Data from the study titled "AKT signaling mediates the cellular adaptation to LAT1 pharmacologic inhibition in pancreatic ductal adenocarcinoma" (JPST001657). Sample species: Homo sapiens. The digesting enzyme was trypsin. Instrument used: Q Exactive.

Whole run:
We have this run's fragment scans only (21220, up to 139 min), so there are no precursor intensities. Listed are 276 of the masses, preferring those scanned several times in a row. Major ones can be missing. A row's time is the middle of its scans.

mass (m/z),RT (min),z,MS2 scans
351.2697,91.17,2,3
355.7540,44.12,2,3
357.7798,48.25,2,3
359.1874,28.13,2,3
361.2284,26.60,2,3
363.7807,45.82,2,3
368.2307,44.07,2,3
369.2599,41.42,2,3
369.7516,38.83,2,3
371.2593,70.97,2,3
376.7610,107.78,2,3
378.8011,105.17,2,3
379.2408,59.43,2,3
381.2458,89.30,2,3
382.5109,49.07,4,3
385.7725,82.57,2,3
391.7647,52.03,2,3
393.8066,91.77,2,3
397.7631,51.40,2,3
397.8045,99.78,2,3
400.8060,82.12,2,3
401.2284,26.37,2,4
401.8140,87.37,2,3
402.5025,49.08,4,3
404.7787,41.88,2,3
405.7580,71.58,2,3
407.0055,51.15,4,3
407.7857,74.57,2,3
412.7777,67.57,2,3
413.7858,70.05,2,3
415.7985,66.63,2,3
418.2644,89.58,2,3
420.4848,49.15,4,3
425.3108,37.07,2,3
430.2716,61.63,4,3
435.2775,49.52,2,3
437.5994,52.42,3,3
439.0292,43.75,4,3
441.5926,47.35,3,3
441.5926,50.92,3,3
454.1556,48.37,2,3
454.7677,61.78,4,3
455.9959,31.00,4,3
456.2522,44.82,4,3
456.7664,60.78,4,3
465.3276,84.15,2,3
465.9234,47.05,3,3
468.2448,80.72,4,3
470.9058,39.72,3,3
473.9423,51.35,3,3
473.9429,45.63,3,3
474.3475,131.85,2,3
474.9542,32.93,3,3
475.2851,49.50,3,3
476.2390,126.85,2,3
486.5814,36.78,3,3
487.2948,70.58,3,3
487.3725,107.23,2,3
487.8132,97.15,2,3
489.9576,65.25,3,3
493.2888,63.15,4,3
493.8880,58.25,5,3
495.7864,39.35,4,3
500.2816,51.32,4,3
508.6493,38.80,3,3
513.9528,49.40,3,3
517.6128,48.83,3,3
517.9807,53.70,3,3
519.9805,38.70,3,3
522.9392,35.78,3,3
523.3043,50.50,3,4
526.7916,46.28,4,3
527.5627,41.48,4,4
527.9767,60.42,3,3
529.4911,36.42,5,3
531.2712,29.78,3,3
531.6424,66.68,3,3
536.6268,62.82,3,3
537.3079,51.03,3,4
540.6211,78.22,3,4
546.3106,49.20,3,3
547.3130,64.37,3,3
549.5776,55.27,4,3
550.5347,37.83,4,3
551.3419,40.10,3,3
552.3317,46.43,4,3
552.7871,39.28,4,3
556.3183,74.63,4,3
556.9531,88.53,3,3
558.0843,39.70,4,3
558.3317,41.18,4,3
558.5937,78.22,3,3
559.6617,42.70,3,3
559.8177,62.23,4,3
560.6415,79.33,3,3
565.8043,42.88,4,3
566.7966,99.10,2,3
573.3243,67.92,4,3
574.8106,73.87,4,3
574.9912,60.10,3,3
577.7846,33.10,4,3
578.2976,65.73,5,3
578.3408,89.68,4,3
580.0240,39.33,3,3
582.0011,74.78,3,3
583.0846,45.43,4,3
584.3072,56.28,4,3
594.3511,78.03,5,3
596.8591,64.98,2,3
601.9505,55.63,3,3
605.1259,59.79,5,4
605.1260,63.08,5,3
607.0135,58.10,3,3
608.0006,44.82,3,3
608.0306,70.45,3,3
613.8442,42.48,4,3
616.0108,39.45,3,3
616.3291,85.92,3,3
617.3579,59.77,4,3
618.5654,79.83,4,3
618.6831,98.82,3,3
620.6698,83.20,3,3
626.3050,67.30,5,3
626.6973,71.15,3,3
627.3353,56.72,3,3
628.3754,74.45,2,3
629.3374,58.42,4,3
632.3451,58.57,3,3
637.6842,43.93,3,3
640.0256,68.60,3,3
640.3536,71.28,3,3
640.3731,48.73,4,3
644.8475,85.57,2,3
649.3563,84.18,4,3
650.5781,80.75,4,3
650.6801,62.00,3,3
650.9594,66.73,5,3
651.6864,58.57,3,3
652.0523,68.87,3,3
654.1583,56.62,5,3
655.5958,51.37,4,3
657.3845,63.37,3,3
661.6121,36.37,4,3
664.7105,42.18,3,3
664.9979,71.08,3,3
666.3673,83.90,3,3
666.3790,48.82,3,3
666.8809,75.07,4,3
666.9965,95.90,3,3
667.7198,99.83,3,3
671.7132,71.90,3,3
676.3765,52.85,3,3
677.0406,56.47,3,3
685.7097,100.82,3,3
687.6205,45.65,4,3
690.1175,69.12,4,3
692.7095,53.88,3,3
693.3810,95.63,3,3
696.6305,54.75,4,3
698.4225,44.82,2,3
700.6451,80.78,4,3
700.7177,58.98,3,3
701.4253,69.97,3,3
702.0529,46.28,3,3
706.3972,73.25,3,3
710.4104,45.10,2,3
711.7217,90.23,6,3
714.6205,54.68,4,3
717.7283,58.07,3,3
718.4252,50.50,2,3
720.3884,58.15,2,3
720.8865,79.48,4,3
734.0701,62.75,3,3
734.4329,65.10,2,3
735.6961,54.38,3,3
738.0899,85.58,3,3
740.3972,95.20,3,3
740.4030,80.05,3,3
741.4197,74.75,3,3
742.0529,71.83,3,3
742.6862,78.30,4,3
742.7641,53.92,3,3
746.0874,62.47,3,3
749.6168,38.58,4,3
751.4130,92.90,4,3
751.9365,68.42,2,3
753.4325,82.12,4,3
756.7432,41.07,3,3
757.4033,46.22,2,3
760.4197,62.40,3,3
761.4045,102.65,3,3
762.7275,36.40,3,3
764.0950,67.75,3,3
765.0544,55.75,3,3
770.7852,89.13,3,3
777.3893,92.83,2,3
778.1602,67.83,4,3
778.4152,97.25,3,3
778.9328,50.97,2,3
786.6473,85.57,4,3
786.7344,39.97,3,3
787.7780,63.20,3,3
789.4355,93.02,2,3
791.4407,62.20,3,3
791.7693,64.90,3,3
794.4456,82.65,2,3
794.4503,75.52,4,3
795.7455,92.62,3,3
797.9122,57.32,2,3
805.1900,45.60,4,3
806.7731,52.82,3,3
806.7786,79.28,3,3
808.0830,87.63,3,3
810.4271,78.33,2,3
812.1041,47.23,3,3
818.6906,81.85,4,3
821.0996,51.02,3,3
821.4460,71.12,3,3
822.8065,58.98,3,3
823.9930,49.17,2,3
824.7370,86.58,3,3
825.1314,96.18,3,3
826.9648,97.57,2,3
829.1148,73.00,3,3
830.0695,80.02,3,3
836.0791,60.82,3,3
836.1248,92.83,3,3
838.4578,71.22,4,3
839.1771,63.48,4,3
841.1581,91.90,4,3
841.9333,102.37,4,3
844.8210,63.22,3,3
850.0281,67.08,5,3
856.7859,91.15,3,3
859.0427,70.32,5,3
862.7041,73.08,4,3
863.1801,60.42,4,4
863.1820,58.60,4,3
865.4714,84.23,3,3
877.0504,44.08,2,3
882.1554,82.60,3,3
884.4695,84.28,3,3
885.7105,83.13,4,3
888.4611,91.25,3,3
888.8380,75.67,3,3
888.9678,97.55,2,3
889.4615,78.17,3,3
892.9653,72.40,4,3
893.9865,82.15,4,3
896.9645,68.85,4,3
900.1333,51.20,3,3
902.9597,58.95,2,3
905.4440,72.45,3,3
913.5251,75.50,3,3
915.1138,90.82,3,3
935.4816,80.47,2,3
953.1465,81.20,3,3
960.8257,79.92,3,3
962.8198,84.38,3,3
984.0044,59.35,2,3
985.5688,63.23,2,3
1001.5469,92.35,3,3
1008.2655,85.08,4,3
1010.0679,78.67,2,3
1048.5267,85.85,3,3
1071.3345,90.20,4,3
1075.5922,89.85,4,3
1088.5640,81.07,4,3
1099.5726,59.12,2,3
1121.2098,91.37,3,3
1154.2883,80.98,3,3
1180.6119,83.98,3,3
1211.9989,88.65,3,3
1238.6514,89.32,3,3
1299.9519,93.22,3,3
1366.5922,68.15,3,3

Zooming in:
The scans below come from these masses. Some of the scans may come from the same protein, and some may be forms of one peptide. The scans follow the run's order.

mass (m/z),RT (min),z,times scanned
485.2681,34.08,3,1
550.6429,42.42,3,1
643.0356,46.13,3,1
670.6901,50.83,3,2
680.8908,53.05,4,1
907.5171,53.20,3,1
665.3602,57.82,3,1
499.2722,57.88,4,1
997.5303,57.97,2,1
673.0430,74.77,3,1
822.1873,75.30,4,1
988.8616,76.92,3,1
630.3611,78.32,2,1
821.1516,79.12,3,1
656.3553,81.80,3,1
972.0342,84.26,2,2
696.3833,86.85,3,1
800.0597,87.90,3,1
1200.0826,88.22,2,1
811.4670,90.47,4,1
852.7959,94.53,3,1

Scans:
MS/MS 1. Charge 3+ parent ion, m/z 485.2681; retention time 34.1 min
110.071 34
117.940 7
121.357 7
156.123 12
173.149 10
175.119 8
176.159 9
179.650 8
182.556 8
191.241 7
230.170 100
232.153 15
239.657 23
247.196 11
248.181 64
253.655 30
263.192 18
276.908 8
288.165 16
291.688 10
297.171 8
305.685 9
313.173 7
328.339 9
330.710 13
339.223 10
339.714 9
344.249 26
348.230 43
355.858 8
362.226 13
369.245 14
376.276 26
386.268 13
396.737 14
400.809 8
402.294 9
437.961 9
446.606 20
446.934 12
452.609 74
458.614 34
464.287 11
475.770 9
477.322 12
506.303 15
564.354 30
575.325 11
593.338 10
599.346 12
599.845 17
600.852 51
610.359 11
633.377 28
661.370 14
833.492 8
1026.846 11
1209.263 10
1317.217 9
Best hit: [TMT6plex]-RHSLS[Phospho]STK[TMT6plex] (confidence 0.99)
Annotated peaks: {"376.28": "y1 +K[TMT6plex]", "477.32": "y2 +T", "564.35": "y3 +S", "386.27": "b1 +[TMT6plex]-R", "610.36": "b3 +HS", "305.69": "b3^2+", "362.23": "b4^2+ +L", "633.38": "y4-H3PO4", "833.49": "y6-H3PO4", "506.30": "b2-NH3", "253.66": "b2-NH3^2+", "593.34": "b3-NH3", "297.17": "b3-NH3^2+", "396.74": "b5-H3PO4^2+", "452.61": "precursor-H3PO4^3+", "110.07": "immonium H", "230.17": "cleaved tag"}

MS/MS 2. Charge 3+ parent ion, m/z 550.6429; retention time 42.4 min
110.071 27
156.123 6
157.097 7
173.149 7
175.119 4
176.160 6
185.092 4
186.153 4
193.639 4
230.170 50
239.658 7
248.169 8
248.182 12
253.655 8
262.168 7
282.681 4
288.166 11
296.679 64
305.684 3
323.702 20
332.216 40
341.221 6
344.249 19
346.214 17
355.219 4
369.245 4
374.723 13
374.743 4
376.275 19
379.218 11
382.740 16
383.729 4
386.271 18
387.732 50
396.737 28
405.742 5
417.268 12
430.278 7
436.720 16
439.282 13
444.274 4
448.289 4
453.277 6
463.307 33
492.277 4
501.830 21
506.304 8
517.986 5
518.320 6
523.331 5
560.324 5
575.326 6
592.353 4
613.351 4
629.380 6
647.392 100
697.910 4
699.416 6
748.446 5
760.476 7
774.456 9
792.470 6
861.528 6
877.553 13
Best hit: [TMT6plex]-RHS[Phospho]VTLPSSK[TMT6plex] (confidence 0.95)
Annotated peaks: {"376.28": "y1 +K[TMT6plex]", "463.31": "y2 +S", "647.39": "y4 +PS", "760.48": "y5 +L", "861.53": "y6 +T", "386.27": "b1 +[TMT6plex]-R", "193.64": "b1^2+", "523.33": "b2 +H", "262.17": "b2^2+", "629.38": "y4-H2O", "506.30": "b2-NH3", "253.66": "b2-NH3^2+", "592.35": "b3-H3PO4", "296.68": "b3-H3PO4^2+", "346.21": "b4-H3PO4^2+", "792.47": "b5-H3PO4", "396.74": "b5-H3PO4^2+", "436.72": "b5-H2O^2+", "453.28": "b6-H3PO4^2+", "517.99": "precursor-H3PO4^3+", "157.10": "PS-CO internal", "185.09": "PS internal", "110.07": "immonium H", "230.17": "cleaved tag", "518.32": "precursor-H3PO4^3+ 13C"}

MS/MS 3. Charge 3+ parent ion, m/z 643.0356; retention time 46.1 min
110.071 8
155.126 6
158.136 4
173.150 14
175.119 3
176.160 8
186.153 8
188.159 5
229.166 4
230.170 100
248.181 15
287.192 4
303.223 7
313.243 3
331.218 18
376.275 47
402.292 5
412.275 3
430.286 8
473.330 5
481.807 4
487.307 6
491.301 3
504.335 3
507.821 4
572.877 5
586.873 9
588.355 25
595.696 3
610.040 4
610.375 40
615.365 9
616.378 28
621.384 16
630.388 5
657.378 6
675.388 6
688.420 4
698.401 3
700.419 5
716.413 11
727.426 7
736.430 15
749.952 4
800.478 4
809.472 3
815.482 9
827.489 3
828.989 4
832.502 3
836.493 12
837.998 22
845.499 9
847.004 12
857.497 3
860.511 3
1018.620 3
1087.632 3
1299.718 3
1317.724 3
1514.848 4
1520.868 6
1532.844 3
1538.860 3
Best hit: [TMT6plex]-TVGQTVK[TMT6plex]S[Phospho]PDK[TMT6plex] (confidence 0.99)
Annotated peaks: {"376.28": "y1 +K[TMT6plex]", "491.30": "y2 +D", "588.36": "y3 +P", "331.22": "b1 +[TMT6plex]-T", "430.29": "b2 +V", "487.31": "b3 +G", "615.37": "b4 +Q", "716.41": "b5 +T", "815.48": "b6 +V", "586.87": "b7^2+ +K[TMT6plex]", "657.38": "y4-H3PO4", "507.82": "y5-H3PO4^2+", "700.42": "y9-H3PO4^2+", "749.95": "y10-H3PO4^2+", "412.28": "b2-H2O", "698.40": "b5-H2O", "621.38": "b8-H3PO4^2+", "727.43": "b10-H3PO4^2+", "303.22": "a1", "402.29": "a2", "688.42": "a5", "610.38": "precursor-H3PO4^3+", "230.17": "cleaved tag"}

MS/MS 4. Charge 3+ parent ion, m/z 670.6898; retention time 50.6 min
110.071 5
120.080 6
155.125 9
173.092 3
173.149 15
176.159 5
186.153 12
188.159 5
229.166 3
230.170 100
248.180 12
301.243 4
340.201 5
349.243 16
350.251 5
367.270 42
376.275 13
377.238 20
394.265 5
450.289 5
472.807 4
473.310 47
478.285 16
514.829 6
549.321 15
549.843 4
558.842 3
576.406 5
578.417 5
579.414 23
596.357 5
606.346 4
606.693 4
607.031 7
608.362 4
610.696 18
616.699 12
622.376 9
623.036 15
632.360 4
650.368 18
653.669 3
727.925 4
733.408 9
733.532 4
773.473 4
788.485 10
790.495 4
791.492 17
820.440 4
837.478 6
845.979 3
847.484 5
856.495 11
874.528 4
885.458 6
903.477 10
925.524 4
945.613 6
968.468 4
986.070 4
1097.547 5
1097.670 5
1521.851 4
Best hit: [TMT6plex]-FTATM[Oxidation]ST[Phospho]PDK[TMT6plex]K[TMT6plex] (confidence 0.90) or [TMT6plex]-FTATM[Oxidation]S[Phospho]TPDK[TMT6plex]K[TMT6plex] (confidence 0.05)
Annotated peaks (first sequence): {"376.28": "y1 +K[TMT6plex]", "733.53": "y2 +K[TMT6plex]", "367.27": "y2^2+", "945.61": "y4 +PD", "473.31": "y4^2+", "377.24": "b1 +[TMT6plex]-F", "478.29": "b2 +T", "549.32": "b3 +A", "650.37": "b4 +T", "514.83": "y5-H3PO4^2+", "632.36": "b4-H2O", "733.41": "b5-CH4SO", "820.44": "b6-CH4SO", "349.24": "a1", "450.29": "a2", "622.38": "a4", "120.08": "immonium F", "230.17": "cleaved tag"}

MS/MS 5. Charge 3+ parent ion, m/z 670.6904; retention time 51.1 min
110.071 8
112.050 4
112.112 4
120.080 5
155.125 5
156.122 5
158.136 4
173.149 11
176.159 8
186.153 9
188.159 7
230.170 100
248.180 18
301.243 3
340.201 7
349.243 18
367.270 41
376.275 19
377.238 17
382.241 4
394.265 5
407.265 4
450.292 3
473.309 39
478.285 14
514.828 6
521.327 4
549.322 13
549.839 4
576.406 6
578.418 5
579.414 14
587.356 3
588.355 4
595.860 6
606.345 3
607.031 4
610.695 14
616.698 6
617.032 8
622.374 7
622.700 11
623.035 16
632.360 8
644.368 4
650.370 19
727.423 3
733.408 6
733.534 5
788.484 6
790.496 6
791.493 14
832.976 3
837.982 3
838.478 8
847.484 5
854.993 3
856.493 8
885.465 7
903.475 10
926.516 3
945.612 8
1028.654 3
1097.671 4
Same precursor as scan 4. The peaks in common include that scan's b2, b3, b4, y1, y2, y2^2+, y4 and y4^2+.
Best hit: [TMT6plex]-FTATM[Oxidation]ST[Phospho]PDK[TMT6plex]K[TMT6plex] (confidence 0.95)
Annotated peaks: {"376.28": "y1 +K[TMT6plex]", "733.53": "y2 +K[TMT6plex]", "367.27": "y2^2+", "945.61": "y4 +PD", "473.31": "y4^2+", "377.24": "b1 +[TMT6plex]-F", "478.29": "b2 +T", "549.32": "b3 +A", "650.37": "b4 +T", "1028.65": "y5-H3PO4", "514.83": "y5-H3PO4^2+", "632.36": "b4-H2O", "733.41": "b5-CH4SO", "349.24": "a1", "450.29": "a2", "521.33": "a3", "622.37": "a4", "120.08": "immonium F", "230.17": "cleaved tag"}

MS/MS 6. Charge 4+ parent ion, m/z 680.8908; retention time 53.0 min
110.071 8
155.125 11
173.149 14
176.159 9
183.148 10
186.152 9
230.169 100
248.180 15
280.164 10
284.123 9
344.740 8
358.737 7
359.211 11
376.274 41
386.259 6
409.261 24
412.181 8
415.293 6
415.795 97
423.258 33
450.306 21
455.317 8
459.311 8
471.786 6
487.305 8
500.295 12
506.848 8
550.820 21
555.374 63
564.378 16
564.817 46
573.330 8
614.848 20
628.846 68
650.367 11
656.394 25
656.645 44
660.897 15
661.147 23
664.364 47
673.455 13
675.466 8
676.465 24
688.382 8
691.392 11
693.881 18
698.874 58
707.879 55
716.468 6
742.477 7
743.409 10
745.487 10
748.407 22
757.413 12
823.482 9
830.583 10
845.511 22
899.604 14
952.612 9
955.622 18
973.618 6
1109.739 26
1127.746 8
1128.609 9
Best hit: [TMT6plex]-EK[TMT6plex]EPGEQASVPLS[Phospho]PK[TMT6plex]K[TMT6plex] (confidence 0.99)
Annotated peaks: {"376.27": "y1 +K[TMT6plex]", "830.58": "y3 +PK[TMT6plex]", "415.80": "y3^2+", "359.21": "b1 +[TMT6plex]-E", "716.47": "b2 +K[TMT6plex]", "358.74": "b2^2+", "845.51": "b3 +E", "423.26": "b3^2+", "471.79": "b4^2+ +P", "500.30": "b5^2+ +G", "564.82": "b6^2+ +E", "628.85": "b7^2+ +Q", "664.36": "b8^2+ +A", "707.88": "b9^2+ +S", "757.41": "b10^2+ +V", "899.60": "y4-H3PO4", "450.31": "y4-H3PO4^2+", "506.85": "y5-H3PO4^2+", "1109.74": "y6-H3PO4", "555.37": "y6-H3PO4^2+", "698.87": "b9-H2O^2+", "748.41": "b10-H2O^2+", "656.39": "precursor-H3PO4^4+", "284.12": "EPG internal", "412.18": "PGEQ internal", "455.32": "PK[TMT6plex] internal", "459.31": "K[TMT6plex]E-CO internal", "487.31": "K[TMT6plex]E internal", "230.17": "cleaved tag", "656.65": "precursor-H3PO4^4+ 13C"}

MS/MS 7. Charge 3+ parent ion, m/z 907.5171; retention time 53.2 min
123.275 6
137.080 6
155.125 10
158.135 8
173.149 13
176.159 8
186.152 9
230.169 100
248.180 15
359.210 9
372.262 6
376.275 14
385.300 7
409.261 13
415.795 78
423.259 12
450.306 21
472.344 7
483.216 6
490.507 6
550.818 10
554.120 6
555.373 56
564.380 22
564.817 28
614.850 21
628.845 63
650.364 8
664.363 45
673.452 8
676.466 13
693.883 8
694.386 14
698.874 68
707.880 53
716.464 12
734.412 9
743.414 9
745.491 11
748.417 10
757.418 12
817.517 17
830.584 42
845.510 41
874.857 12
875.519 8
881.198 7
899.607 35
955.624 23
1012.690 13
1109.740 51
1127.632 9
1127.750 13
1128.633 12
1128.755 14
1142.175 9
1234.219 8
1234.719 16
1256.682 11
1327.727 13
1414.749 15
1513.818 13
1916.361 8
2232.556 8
The same neutral mass as scan 6, in a different charge state and at about the same time. Shared peaks include scan 6's b6^2+, b7^2+, b8^2+, b9^2+, b10^2+, y1, y3 and y3^2+.
Best hit: [TMT6plex]-EK[TMT6plex]EPGEQASVPLS[Phospho]PK[TMT6plex]K[TMT6plex] (confidence 0.99)
Annotated peaks: {"376.28": "y1 +K[TMT6plex]", "830.58": "y3 +PK[TMT6plex]", "415.80": "y3^2+", "359.21": "b1 +[TMT6plex]-E", "716.46": "b2 +K[TMT6plex]", "845.51": "b3 +E", "423.26": "b3^2+", "1128.63": "b6 +PGE", "564.82": "b6^2+", "1256.68": "b7 +Q", "628.85": "b7^2+", "1327.73": "b8 +A", "664.36": "b8^2+", "1414.75": "b9 +S", "707.88": "b9^2+", "1513.82": "b10 +V", "757.42": "b10^2+", "899.61": "y4-H3PO4", "450.31": "y4-H3PO4^2+", "1012.69": "y5-H3PO4", "1109.74": "y6-H3PO4", "555.37": "y6-H3PO4^2+", "698.87": "b9-H2O^2+", "817.52": "a3", "874.86": "precursor-H3PO4^3+", "483.22": "PGEQA internal", "230.17": "cleaved tag"}

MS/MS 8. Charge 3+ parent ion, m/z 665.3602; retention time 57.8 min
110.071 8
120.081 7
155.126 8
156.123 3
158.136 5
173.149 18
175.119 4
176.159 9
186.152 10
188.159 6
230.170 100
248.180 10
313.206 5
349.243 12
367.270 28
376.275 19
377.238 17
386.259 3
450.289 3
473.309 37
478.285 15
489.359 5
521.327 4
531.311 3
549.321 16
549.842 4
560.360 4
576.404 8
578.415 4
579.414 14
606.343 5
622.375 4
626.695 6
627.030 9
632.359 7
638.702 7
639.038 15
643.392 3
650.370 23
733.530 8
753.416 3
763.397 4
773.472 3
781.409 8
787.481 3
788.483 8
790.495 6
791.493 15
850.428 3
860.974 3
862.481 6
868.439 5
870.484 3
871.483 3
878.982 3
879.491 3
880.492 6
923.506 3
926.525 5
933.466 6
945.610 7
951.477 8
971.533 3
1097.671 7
Compared with scan 4, the neutral mass is about 15.99 Da lighter. Recurring here: that scan's b2, b3, b4, y1, y2, y2^2+, y4 and y4^2+.
Best hit: [TMT6plex]-FTATMST[Phospho]PDK[TMT6plex]K[TMT6plex] (confidence 0.95)
Annotated peaks: {"376.28": "y1 +K[TMT6plex]", "733.53": "y2 +K[TMT6plex]", "367.27": "y2^2+", "945.61": "y4 +PD", "473.31": "y4^2+", "377.24": "b1 +[TMT6plex]-F", "478.29": "b2 +T", "549.32": "b3 +A", "650.37": "b4 +T", "781.41": "b5 +M", "868.44": "b6 +S", "531.31": "b3-H2O", "632.36": "b4-H2O", "763.40": "b5-H2O", "850.43": "b6-H2O", "951.48": "b7-H3PO4", "349.24": "a1", "450.29": "a2", "521.33": "a3", "622.38": "a4", "753.42": "a5", "120.08": "immonium F", "230.17": "cleaved tag"}

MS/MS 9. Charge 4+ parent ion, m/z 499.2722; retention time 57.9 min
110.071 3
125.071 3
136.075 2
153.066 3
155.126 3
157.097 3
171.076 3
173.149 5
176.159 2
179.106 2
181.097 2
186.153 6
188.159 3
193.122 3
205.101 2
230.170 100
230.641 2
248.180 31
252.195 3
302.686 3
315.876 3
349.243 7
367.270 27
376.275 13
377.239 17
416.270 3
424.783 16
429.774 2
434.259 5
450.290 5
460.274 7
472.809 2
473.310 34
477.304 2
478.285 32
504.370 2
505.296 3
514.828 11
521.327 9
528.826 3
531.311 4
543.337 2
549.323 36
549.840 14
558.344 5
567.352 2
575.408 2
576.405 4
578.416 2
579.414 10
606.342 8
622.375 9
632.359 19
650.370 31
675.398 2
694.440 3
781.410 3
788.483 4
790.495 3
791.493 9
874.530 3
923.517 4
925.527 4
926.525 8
Same neutral mass as scan 8, at another charge and at about the same time. Shared peaks include scan 8's b1, b2, b3, b4, b5, y1, y2^2+ and y4^2+.
Best hit: [TMT6plex]-FTATMST[Phospho]PDK[TMT6plex]K[TMT6plex] (confidence 0.95)
Annotated peaks: {"376.28": "y1 +K[TMT6plex]", "367.27": "y2^2+ +K[TMT6plex]", "424.78": "y3^2+ +D", "473.31": "y4^2+ +P", "315.88": "y4^3+", "377.24": "b1 +[TMT6plex]-F", "478.29": "b2 +T", "549.32": "b3 +A", "650.37": "b4 +T", "781.41": "b5 +M", "416.27": "y3-NH3^2+", "514.83": "y5-H3PO4^2+", "558.34": "y6-H3PO4^2+", "460.27": "b2-H2O", "531.31": "b3-H2O", "632.36": "b4-H2O", "349.24": "a1", "450.29": "a2", "521.33": "a3", "622.38": "a4", "230.17": "cleaved tag"}

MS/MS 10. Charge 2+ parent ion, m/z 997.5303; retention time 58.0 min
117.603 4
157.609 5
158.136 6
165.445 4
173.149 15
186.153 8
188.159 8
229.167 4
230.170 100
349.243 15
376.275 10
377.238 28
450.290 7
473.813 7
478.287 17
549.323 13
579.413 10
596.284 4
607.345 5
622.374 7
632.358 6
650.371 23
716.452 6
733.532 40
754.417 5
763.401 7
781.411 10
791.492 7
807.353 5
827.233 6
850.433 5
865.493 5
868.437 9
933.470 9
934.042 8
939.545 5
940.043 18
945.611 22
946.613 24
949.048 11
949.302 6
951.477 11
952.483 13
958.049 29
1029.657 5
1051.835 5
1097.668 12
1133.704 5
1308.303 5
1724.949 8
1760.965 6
Same neutral mass as scan 8, in a different charge state and at about the same time. Shared peaks include that scan's b2, b3, b4, b5, b6, y1, y2 and y4.
Best hit: [TMT6plex]-FTATMST[Phospho]PDK[TMT6plex]K[TMT6plex] (confidence 0.85) or [TMT6plex]-FTATMS[Phospho]TPDK[TMT6plex]K[TMT6plex] (confidence 0.05)
Annotated peaks (first sequence): {"376.28": "y1 +K[TMT6plex]", "733.53": "y2 +K[TMT6plex]", "945.61": "y4 +PD", "377.24": "b1 +[TMT6plex]-F", "478.29": "b2 +T", "549.32": "b3 +A", "650.37": "b4 +T", "781.41": "b5 +M", "868.44": "b6 +S", "632.36": "b4-H2O", "763.40": "b5-H2O", "850.43": "b6-H2O", "951.48": "b7-H3PO4", "349.24": "a1", "450.29": "a2", "622.37": "a4", "230.17": "cleaved tag", "946.61": "y4 13C", "952.48": "b7-H3PO4 13C"}

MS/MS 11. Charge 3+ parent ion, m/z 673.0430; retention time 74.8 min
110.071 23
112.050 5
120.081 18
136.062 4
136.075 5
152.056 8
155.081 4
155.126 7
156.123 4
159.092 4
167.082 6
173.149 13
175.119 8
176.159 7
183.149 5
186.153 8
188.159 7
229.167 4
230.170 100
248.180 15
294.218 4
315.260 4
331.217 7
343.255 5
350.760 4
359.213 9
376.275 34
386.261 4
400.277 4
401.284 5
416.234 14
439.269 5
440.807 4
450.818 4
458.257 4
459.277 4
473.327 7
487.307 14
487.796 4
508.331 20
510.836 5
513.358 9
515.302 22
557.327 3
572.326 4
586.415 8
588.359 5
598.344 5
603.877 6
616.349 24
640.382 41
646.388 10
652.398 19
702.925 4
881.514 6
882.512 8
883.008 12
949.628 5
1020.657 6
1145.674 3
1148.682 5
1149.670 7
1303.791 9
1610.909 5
Best hit: [TMT6plex]-EGVTPWAS[Phospho]FK[TMT6plex]K[TMT6plex] (confidence 0.99)
Annotated peaks: {"376.28": "y1 +K[TMT6plex]", "440.81": "y3^2+ +FK[TMT6plex]", "359.21": "b1 +[TMT6plex]-E", "416.23": "b2 +G", "515.30": "b3 +V", "616.35": "b4 +T", "949.63": "y4-H3PO4", "1020.66": "y5-H3PO4", "510.84": "y5-H3PO4^2+", "603.88": "y6-H3PO4^2+", "1303.79": "y7-H3PO4", "652.40": "y7-H3PO4^2+", "702.93": "y8-H3PO4^2+", "598.34": "b4-H2O", "331.22": "a1", "487.31": "a3", "588.36": "a4", "640.38": "precursor-H3PO4^3+", "120.08": "immonium F", "159.09": "immonium W", "230.17": "cleaved tag"}

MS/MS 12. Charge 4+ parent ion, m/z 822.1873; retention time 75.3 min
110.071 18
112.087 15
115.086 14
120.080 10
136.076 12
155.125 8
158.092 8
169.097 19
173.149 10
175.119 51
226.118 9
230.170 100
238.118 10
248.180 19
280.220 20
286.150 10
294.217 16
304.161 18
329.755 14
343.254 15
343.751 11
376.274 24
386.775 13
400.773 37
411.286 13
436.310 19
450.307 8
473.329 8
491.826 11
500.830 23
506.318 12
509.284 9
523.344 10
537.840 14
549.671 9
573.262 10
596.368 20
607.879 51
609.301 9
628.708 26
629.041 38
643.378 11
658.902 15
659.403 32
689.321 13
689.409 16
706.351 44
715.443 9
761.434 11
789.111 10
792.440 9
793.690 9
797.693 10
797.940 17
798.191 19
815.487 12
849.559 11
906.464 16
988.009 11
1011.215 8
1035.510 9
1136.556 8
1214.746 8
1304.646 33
Best hit: [TMT6plex]-K[TMT6plex]VNVTVDYIRPAS[Phospho]PATETVPAFSER (confidence 0.80) or [TMT6plex]-K[TMT6plex]VNVTVDY[Phospho]IRPASPATETVPAFSER (confidence 0.20)
Annotated peaks (first sequence): {"175.12": "y1 +R", "304.16": "y2 +E", "609.30": "y5 +AFS", "706.35": "y6 +P", "906.46": "y8 +TV", "1035.51": "y9 +E", "1136.56": "y10 +T", "1304.65": "y12 +PA", "294.22": "b1^2+ +[TMT6plex]-K[TMT6plex]", "343.75": "b2^2+ +V", "400.77": "b3^2+ +N", "450.31": "b4^2+ +V", "500.83": "b5^2+ +T", "1214.75": "b7 +VD", "607.88": "b7^2+", "689.41": "b8^2+ +Y", "549.67": "b10^3+ +IR", "158.09": "y1-NH3", "286.15": "y2-H2O", "689.32": "y6-NH3", "491.83": "b5-H2O^2+", "815.49": "b10-NH3^2+", "797.69": "precursor-H3PO4^4+", "169.10": "PA internal", "112.09": "immonium R-NH3", "120.08": "immonium F", "136.08": "immonium Y", "230.17": "cleaved tag", "797.94": "precursor-H3PO4^4+ 13C", "798.19": "precursor-H3PO4^4+ 13C2"}

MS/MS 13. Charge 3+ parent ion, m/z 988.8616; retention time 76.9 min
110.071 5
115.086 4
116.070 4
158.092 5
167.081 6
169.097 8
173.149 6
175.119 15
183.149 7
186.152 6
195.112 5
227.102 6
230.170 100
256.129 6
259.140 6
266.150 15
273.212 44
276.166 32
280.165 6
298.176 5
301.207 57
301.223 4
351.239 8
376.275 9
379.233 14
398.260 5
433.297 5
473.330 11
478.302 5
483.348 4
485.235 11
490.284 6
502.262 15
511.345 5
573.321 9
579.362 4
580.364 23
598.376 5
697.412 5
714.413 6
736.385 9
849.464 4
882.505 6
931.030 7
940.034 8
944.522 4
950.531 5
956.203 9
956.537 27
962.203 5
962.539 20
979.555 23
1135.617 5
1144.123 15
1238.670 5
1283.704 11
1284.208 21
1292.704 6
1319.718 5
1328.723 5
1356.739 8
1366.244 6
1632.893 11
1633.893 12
Best hit: [TMT6plex]-APLS[Phospho]PSLNSRPSPISATPPALVPETR (confidence 0.80) or [TMT6plex]-APLSPS[Phospho]LNSRPSPISATPPALVPETR (confidence 0.10)
Annotated peaks (first sequence): {"175.12": "y1 +R", "276.17": "y2 +T", "502.26": "y4 +PE", "714.41": "y6 +LV", "882.51": "y8 +PA", "979.56": "y9 +P", "490.28": "y9^2+", "1238.67": "y12 +SAT", "1632.89": "y16", "1144.12": "y22^2+", "301.21": "b1 +[TMT6plex]-A", "398.26": "b2 +P", "511.35": "b3 +L", "158.09": "y1-NH3", "259.14": "y2-NH3", "485.24": "y4-NH3", "1135.62": "y22-NH3^2+", "1283.70": "y25-H3PO4^2+", "580.36": "b4-H3PO4", "944.52": "b17-H3PO4^2+", "273.21": "a1", "483.35": "a3", "956.20": "precursor-H3PO4^3+", "169.10": "PA internal", "195.11": "PP internal", "227.10": "PE internal", "266.15": "PPA internal", "280.17": "PSL-H2O internal", "298.18": "PSL internal", "379.23": "PPAL internal", "478.30": "PPALV internal", "230.17": "cleaved tag", "956.54": "precursor-H3PO4^3+ 13C", "1284.21": "y25-H3PO4^2+ 13C", "1633.89": "y16 13C"}

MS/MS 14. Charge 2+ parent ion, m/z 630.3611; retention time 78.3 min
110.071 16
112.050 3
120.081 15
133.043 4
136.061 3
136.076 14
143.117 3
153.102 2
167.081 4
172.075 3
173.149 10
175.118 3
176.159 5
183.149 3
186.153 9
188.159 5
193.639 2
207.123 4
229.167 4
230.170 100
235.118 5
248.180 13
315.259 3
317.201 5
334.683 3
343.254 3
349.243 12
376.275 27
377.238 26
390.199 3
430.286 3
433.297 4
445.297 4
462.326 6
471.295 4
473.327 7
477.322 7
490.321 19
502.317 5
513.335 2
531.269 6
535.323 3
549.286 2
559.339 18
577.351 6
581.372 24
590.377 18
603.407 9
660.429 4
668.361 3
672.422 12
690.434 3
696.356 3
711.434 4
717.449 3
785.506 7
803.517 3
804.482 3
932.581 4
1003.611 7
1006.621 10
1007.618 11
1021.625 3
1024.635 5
Best hit: [TMT6plex]-FLLGGS[Phospho]K[TMT6plex] (confidence 0.99)
Annotated peaks: {"376.28": "y1 +K[TMT6plex]", "377.24": "b1 +[TMT6plex]-F", "490.32": "b2 +L", "603.41": "b3 +L", "660.43": "b4 +G", "717.45": "b5 +G", "445.30": "y2-H3PO4", "502.32": "y3-H3PO4", "559.34": "y4-H3PO4", "672.42": "y5-H3PO4", "785.51": "y6-H3PO4", "349.24": "a1", "462.33": "a2", "581.37": "precursor-H3PO4^2+", "120.08": "immonium F", "230.17": "cleaved tag"}

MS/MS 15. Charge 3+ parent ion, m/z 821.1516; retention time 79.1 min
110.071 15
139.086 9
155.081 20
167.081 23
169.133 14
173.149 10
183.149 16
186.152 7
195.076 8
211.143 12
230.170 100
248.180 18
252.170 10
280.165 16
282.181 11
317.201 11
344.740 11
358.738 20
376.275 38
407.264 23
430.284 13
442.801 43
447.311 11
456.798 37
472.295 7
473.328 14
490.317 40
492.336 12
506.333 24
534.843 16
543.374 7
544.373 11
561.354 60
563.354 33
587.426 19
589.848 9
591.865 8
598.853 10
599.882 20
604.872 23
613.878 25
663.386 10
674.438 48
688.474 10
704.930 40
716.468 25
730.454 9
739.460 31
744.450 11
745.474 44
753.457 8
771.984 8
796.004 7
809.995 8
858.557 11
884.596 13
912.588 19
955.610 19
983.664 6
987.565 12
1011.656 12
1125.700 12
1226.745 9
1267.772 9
Best hit: [TMT6plex]-K[TMT6plex]EPVVGGTLS[Phospho]PLALANK[TMT6plex] (confidence 0.98)
Annotated peaks: {"376.28": "y1 +K[TMT6plex]", "490.32": "y2 +N", "561.35": "y3 +A", "674.44": "y4 +L", "745.47": "y5 +A", "858.56": "y6 +L", "955.61": "y7 +P", "587.43": "b1 +[TMT6plex]-K[TMT6plex]", "716.47": "b2 +E", "358.74": "b2^2+", "407.26": "b3^2+ +P", "912.59": "b4 +V", "456.80": "b4^2+", "1011.66": "b5 +V", "506.33": "b5^2+", "534.84": "b6^2+ +G", "1125.70": "b7 +G", "563.35": "b7^2+", "1226.75": "b8 +T", "613.88": "b8^2+", "604.87": "b8-H2O^2+", "704.93": "b10-H3PO4^2+", "753.46": "b11-H3PO4^2+", "810.00": "b12-H3PO4^2+", "688.47": "a2", "884.60": "a4", "983.66": "a5", "183.15": "PL-CO internal", "211.14": "PL internal", "282.18": "PLA internal", "230.17": "cleaved tag"}

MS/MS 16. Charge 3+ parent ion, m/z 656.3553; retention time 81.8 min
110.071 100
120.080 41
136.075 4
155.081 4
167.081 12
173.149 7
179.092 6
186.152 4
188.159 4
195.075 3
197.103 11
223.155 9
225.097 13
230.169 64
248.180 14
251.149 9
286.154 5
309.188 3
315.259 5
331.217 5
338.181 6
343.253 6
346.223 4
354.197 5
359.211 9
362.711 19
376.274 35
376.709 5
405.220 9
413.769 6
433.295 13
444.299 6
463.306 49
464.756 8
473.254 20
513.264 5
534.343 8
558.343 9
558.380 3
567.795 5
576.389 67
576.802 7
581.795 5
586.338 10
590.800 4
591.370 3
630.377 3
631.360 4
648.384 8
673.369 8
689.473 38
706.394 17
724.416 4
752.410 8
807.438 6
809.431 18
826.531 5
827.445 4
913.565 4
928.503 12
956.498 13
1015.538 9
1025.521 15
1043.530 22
Best hit: [TMT6plex]-ENLS[Phospho]PGFSHLLSK[TMT6plex] (confidence 0.90)
Annotated peaks: {"376.27": "y1 +K[TMT6plex]", "463.31": "y2 +S", "576.39": "y3 +L", "689.47": "y4 +L", "826.53": "y5 +H", "413.77": "y5^2+", "913.57": "y6 +S", "359.21": "b1 +[TMT6plex]-E", "473.25": "b2 +N", "586.34": "b3 +L", "558.38": "y3-H2O", "752.41": "b5-H3PO4", "809.43": "b6-H3PO4", "956.50": "b7-H3PO4", "1043.53": "b8-H3PO4", "590.80": "b9-H3PO4^2+", "331.22": "a1", "558.34": "a3", "155.08": "PG internal", "197.10": "SH-CO internal", "223.16": "HL-CO internal", "225.10": "SH internal", "251.15": "HL internal", "338.18": "SHL internal", "110.07": "immonium H", "120.08": "immonium F", "230.17": "cleaved tag"}

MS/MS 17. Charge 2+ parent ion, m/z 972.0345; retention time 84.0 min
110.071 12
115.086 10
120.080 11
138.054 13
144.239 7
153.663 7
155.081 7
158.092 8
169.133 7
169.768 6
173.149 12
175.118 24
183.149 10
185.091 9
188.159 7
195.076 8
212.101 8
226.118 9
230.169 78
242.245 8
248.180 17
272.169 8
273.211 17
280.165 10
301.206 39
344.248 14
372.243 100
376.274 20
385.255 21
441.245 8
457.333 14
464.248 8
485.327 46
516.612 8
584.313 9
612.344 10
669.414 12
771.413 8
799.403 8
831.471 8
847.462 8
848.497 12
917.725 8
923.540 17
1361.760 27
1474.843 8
Best hit: [TMT6plex]-AALPSLTNPPSLS[Phospho]PIR (confidence 0.65) or [TMT6plex]-AALPSLTNPPS[Phospho]LSPIR (confidence 0.15) or [TMT6plex]-AALPSLT[Phospho]NPPSLSPIR (confidence 0.05)
Annotated peaks (first sequence): {"175.12": "y1 +R", "385.26": "y3 +PI", "301.21": "b1 +[TMT6plex]-A", "372.24": "b2 +A", "485.33": "b3 +L", "669.41": "b5 +PS", "158.09": "y1-NH3", "848.50": "y8-H3PO4", "273.21": "a1", "344.25": "a2", "457.33": "a3", "185.09": "PS internal", "212.10": "NP internal", "230.17": "cleaved tag"}

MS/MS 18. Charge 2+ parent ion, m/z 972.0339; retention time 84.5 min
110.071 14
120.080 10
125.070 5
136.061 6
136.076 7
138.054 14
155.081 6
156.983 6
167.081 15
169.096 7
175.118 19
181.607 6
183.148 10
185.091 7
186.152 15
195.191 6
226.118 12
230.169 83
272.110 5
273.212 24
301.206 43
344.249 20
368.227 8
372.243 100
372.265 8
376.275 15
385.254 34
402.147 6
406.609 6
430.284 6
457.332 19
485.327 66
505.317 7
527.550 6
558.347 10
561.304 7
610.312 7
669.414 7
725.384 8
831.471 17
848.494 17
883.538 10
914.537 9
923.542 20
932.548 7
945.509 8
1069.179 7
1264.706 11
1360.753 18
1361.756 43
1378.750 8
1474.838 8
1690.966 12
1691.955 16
Best hit: [TMT6plex]-AALPSLTNPPSLS[Phospho]PIR (confidence 0.80) or [TMT6plex]-AALPSLTNPPS[Phospho]LSPIR (confidence 0.20)
Annotated peaks (first sequence): {"175.12": "y1 +R", "385.25": "y3 +PI", "301.21": "b1 +[TMT6plex]-A", "372.24": "b2 +A", "485.33": "b3 +L", "669.41": "b5 +PS", "883.54": "b7 +LT", "368.23": "y3-NH3", "848.49": "y8-H3PO4", "1360.75": "y13-H3PO4", "273.21": "a1", "344.25": "a2", "457.33": "a3", "167.08": "PS-H2O internal", "185.09": "PS internal", "230.17": "cleaved tag"}

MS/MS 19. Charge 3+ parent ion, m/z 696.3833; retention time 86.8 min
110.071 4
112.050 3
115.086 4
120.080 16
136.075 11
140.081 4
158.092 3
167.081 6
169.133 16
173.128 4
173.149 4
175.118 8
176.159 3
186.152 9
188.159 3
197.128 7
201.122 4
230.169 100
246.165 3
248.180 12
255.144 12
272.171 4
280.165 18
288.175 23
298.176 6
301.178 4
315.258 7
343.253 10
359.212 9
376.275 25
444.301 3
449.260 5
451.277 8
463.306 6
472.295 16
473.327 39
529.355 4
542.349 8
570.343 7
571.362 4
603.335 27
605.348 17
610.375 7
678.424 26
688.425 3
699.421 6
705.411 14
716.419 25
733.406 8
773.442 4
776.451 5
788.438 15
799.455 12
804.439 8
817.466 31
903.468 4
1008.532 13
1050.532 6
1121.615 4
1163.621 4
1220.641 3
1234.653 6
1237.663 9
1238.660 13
Best hit: [TMT6plex]-EIMLTPVTVAYS[Phospho]PK[TMT6plex] (confidence 0.99)
Annotated peaks: {"376.28": "y1 +K[TMT6plex]", "473.33": "y2 +P", "359.21": "b1 +[TMT6plex]-E", "472.30": "b2 +I", "603.34": "b3 +M", "716.42": "b4 +L", "817.47": "b5 +T", "542.35": "y3-H3PO4", "705.41": "y4-H3PO4", "776.45": "y5-H3PO4", "799.46": "b5-H2O", "444.30": "a2", "688.43": "a4", "280.17": "TPV-H2O internal", "298.18": "TPV internal", "136.08": "immonium Y", "230.17": "cleaved tag"}

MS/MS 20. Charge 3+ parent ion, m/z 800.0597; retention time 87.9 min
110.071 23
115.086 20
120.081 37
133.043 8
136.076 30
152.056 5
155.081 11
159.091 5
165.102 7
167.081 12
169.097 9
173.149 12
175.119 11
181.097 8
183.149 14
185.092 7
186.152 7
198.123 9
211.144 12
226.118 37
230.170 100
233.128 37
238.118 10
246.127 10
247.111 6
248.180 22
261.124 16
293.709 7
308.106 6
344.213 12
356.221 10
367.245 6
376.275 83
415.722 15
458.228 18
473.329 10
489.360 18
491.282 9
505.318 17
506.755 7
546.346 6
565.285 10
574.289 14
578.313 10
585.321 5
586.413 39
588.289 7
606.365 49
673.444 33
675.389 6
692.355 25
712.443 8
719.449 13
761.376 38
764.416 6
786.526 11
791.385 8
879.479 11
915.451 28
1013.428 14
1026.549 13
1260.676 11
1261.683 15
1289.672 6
Best hit: [TMT6plex]-NFSNS[Phospho]PGPYVFC[Carbamidomethyl]ITEK[TMT6plex] (confidence 0.99)
Annotated peaks: {"376.28": "y1 +K[TMT6plex]", "505.32": "y2 +E", "606.37": "y3 +T", "719.45": "y4 +I", "879.48": "y5 +C[Carbamidomethyl]", "1026.55": "y6 +F", "344.21": "b1 +[TMT6plex]-N", "491.28": "b2 +F", "578.31": "b3 +S", "692.36": "b4 +N", "1013.43": "b7 +S[Phospho]PG", "761.38": "b5-H3PO4", "915.45": "b7-H3PO4", "120.08": "immonium F", "133.04": "immonium C(cam)", "136.08": "immonium Y", "230.17": "cleaved tag"}

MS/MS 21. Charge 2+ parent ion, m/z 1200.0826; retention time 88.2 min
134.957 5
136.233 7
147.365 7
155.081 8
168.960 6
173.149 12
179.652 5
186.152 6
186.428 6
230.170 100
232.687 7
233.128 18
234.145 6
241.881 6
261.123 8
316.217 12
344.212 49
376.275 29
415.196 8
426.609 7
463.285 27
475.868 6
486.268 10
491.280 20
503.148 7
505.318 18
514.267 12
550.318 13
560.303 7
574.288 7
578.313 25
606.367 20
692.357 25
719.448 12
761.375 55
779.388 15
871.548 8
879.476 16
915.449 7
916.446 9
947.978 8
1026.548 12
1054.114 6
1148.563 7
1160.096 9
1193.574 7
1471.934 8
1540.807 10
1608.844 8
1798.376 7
Best hit: [TMT6plex]-NFSNS[Phospho]PGPYVFC[Carbamidomethyl]ITEK[TMT6plex] picked at isotope +1 (confidence 0.80) or [TMT6plex]-NFSNSPGPY[Phospho]VFC[Carbamidomethyl]ITEK[TMT6plex] picked at isotope +1 (confidence 0.15)
Annotated peaks (first sequence): {"376.28": "y1 +K[TMT6plex]", "505.32": "y2 +E", "606.37": "y3 +T", "719.45": "y4 +I", "879.48": "y5 +C[Carbamidomethyl]", "1026.55": "y6 +F", "344.21": "b1 +[TMT6plex]-N", "491.28": "b2 +F", "578.31": "b3 +S", "692.36": "b4 +N", "560.30": "b3-H2O", "761.38": "b5-H3PO4", "915.45": "b7-H3PO4", "316.22": "a1", "463.29": "a2", "550.32": "a3", "155.08": "PG internal", "233.13": "PY-CO internal", "261.12": "PY internal", "415.20": "PGPY internal", "514.27": "PGPYV internal", "230.17": "cleaved tag", "916.45": "b7-H3PO4 13C"}

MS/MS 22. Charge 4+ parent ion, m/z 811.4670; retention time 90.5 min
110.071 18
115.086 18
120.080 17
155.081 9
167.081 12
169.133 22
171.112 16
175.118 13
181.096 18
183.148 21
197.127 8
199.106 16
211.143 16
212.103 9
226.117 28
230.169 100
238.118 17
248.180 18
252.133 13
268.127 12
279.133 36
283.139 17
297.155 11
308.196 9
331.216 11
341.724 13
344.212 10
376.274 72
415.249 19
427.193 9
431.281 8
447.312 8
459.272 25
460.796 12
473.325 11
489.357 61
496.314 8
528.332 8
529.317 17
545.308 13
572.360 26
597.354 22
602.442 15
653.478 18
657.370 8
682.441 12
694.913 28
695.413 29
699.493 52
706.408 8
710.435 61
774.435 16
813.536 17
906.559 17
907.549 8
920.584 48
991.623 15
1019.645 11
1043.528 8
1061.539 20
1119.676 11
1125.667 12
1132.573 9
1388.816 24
Best hit: [TMT6plex]-NAIS[Phospho]LPVIGGPQALTLPTAQAPPK[TMT6plex]PPR (confidence 0.90)
Annotated peaks: {"175.12": "y1 +R", "920.58": "y6", "460.80": "y6^2+", "991.62": "y7 +A", "496.31": "y7^2+", "1119.68": "y8 +Q", "1388.82": "y11 +PTA", "694.91": "y11^2+", "344.21": "b1 +[TMT6plex]-N", "415.25": "b2 +A", "528.33": "b3 +I", "597.35": "b4-H3PO4", "710.44": "b5-H3PO4", "906.56": "b7-H3PO4", "1019.65": "b8-H3PO4", "212.10": "GGP internal", "283.14": "GPQ internal", "297.16": "PQA internal", "230.17": "cleaved tag", "695.41": "y11^2+ 13C"}

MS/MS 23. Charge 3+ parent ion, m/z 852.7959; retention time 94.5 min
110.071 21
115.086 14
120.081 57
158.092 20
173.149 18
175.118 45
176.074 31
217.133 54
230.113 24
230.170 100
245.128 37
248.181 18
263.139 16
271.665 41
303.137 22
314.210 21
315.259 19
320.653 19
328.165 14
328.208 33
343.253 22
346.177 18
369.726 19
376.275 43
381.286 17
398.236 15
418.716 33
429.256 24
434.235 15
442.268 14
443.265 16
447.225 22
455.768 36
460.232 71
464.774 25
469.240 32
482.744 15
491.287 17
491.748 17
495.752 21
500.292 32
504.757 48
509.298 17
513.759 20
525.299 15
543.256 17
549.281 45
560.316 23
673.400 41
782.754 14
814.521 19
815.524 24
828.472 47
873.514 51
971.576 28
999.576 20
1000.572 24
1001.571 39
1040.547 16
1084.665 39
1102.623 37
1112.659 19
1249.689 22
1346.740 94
Best hit: [TMT6plex]-RSS[Phospho]LTTAALPFTQSILTQVGR (confidence 0.60) or [TMT6plex]-RS[Phospho]SLTTAALPFTQSILTQVGR (confidence 0.35)
Annotated peaks (first sequence): {"175.12": "y1 +R", "560.32": "y5", "673.40": "y6 +L", "873.51": "y8 +SI", "1001.57": "y9 +Q", "1102.62": "y10 +T", "1249.69": "y11 +F", "1346.74": "y12 +P", "320.65": "b3^2+ +[TMT6plex]-RSS[Phospho]", "513.76": "b7^2+", "549.28": "b8^2+ +A", "158.09": "y1-NH3", "271.67": "b3-H3PO4^2+", "328.21": "b4-H3PO4^2+", "418.72": "b5-H2O^2+", "429.26": "b6-H3PO4^2+", "469.24": "b6-H2O^2+", "464.77": "b7-H3PO4^2+", "504.76": "b7-H2O^2+", "999.58": "b8-H3PO4", "500.29": "b8-H3PO4^2+", "1112.66": "b9-H3PO4", "1000.57": "b17-H3PO4^2+", "1040.55": "b17-H2O^2+", "217.13": "PF-CO internal", "230.11": "TQ internal", "245.13": "PF internal", "328.17": "PFT-H2O internal", "346.18": "PFT internal", "442.27": "QSIL internal", "120.08": "immonium F", "230.17": "cleaved tag"}

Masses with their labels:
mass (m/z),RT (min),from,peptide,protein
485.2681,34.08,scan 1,[TMT6plex]-RHSLS[Phospho]STK[TMT6plex],HTT
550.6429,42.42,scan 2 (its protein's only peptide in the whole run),[TMT6plex]-RHS[Phospho]VTLPSSK[TMT6plex],ZFP36L1 (rests on one peptide)
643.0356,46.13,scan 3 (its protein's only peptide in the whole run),[TMT6plex]-TVGQTVK[TMT6plex]S[Phospho]PDK[TMT6plex],KATNBL1 (rests on one peptide)
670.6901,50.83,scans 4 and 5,[TMT6plex]-FTATM[Oxidation]ST[Phospho]PDK[TMT6plex]K[TMT6plex],LIN9
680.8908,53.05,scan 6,[TMT6plex]-EK[TMT6plex]EPGEQASVPLS[Phospho]PK[TMT6plex]K[TMT6plex],HTT
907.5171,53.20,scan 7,[TMT6plex]-EK[TMT6plex]EPGEQASVPLS[Phospho]PK[TMT6plex]K[TMT6plex],HTT
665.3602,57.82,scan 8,[TMT6plex]-FTATMST[Phospho]PDK[TMT6plex]K[TMT6plex],LIN9
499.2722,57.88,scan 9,[TMT6plex]-FTATMST[Phospho]PDK[TMT6plex]K[TMT6plex],LIN9
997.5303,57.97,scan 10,[TMT6plex]-FTATMST[Phospho]PDK[TMT6plex]K[TMT6plex] (site uncertain),LIN9
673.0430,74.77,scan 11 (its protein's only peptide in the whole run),[TMT6plex]-EGVTPWAS[Phospho]FK[TMT6plex]K[TMT6plex],AKAP12 (rests on one peptide)
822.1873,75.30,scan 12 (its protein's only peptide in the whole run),[TMT6plex]-K[TMT6plex]VNVTVDYIRPAS[Phospho]PATETVPAFSER (site uncertain),SND1 (rests on one peptide)
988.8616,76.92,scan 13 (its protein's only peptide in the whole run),[TMT6plex]-APLS[Phospho]PSLNSRPSPISATPPALVPETR (site uncertain),FBXO42 (rests on one peptide)
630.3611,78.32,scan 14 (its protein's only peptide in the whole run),[TMT6plex]-FLLGGS[Phospho]K[TMT6plex],GARRE1 (rests on one peptide)
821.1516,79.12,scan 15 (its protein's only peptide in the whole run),[TMT6plex]-K[TMT6plex]EPVVGGTLS[Phospho]PLALANK[TMT6plex],PER1 (rests on one peptide)
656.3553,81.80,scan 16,[TMT6plex]-ENLS[Phospho]PGFSHLLSK[TMT6plex],MPHOSPH9
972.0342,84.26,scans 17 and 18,[TMT6plex]-AALPSLTNPPSLS[Phospho]PIR (site uncertain),HTT
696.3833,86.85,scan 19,[TMT6plex]-EIMLTPVTVAYS[Phospho]PK[TMT6plex],MPHOSPH9
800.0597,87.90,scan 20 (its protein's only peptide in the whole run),[TMT6plex]-NFSNS[Phospho]PGPYVFC[Carbamidomethyl]ITEK[TMT6plex],ZBTB38 (rests on one peptide)
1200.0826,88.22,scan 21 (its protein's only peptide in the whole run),[TMT6plex]-NFSNS[Phospho]PGPYVFC[Carbamidomethyl]ITEK[TMT6plex] picked at isotope +1 (site uncertain),ZBTB38 (rests on one peptide)
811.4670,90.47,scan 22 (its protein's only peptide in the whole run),[TMT6plex]-NAIS[Phospho]LPVIGGPQALTLPTAQAPPK[TMT6plex]PPR,CDC42EP2 (rests on one peptide)
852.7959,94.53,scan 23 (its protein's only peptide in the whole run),[TMT6plex]-RSS[Phospho]LTTAALPFTQSILTQVGR (site uncertain),TBC1D25 (rests on one peptide)

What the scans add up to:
- Scans 1, 6, 7, 17 and 18: 3 peptides of Huntingtin (HTT, P42858). These scans cover residues 1167-1182, 1187-1202 and 1860-1867 of its 3142 residues.
- Scans 16 and 19: 2 peptides of M-phase phosphoprotein 9 (MPHOSPH9, Q99550). These scans cover residues 973-986 and 991-1003 of its 1183 residues.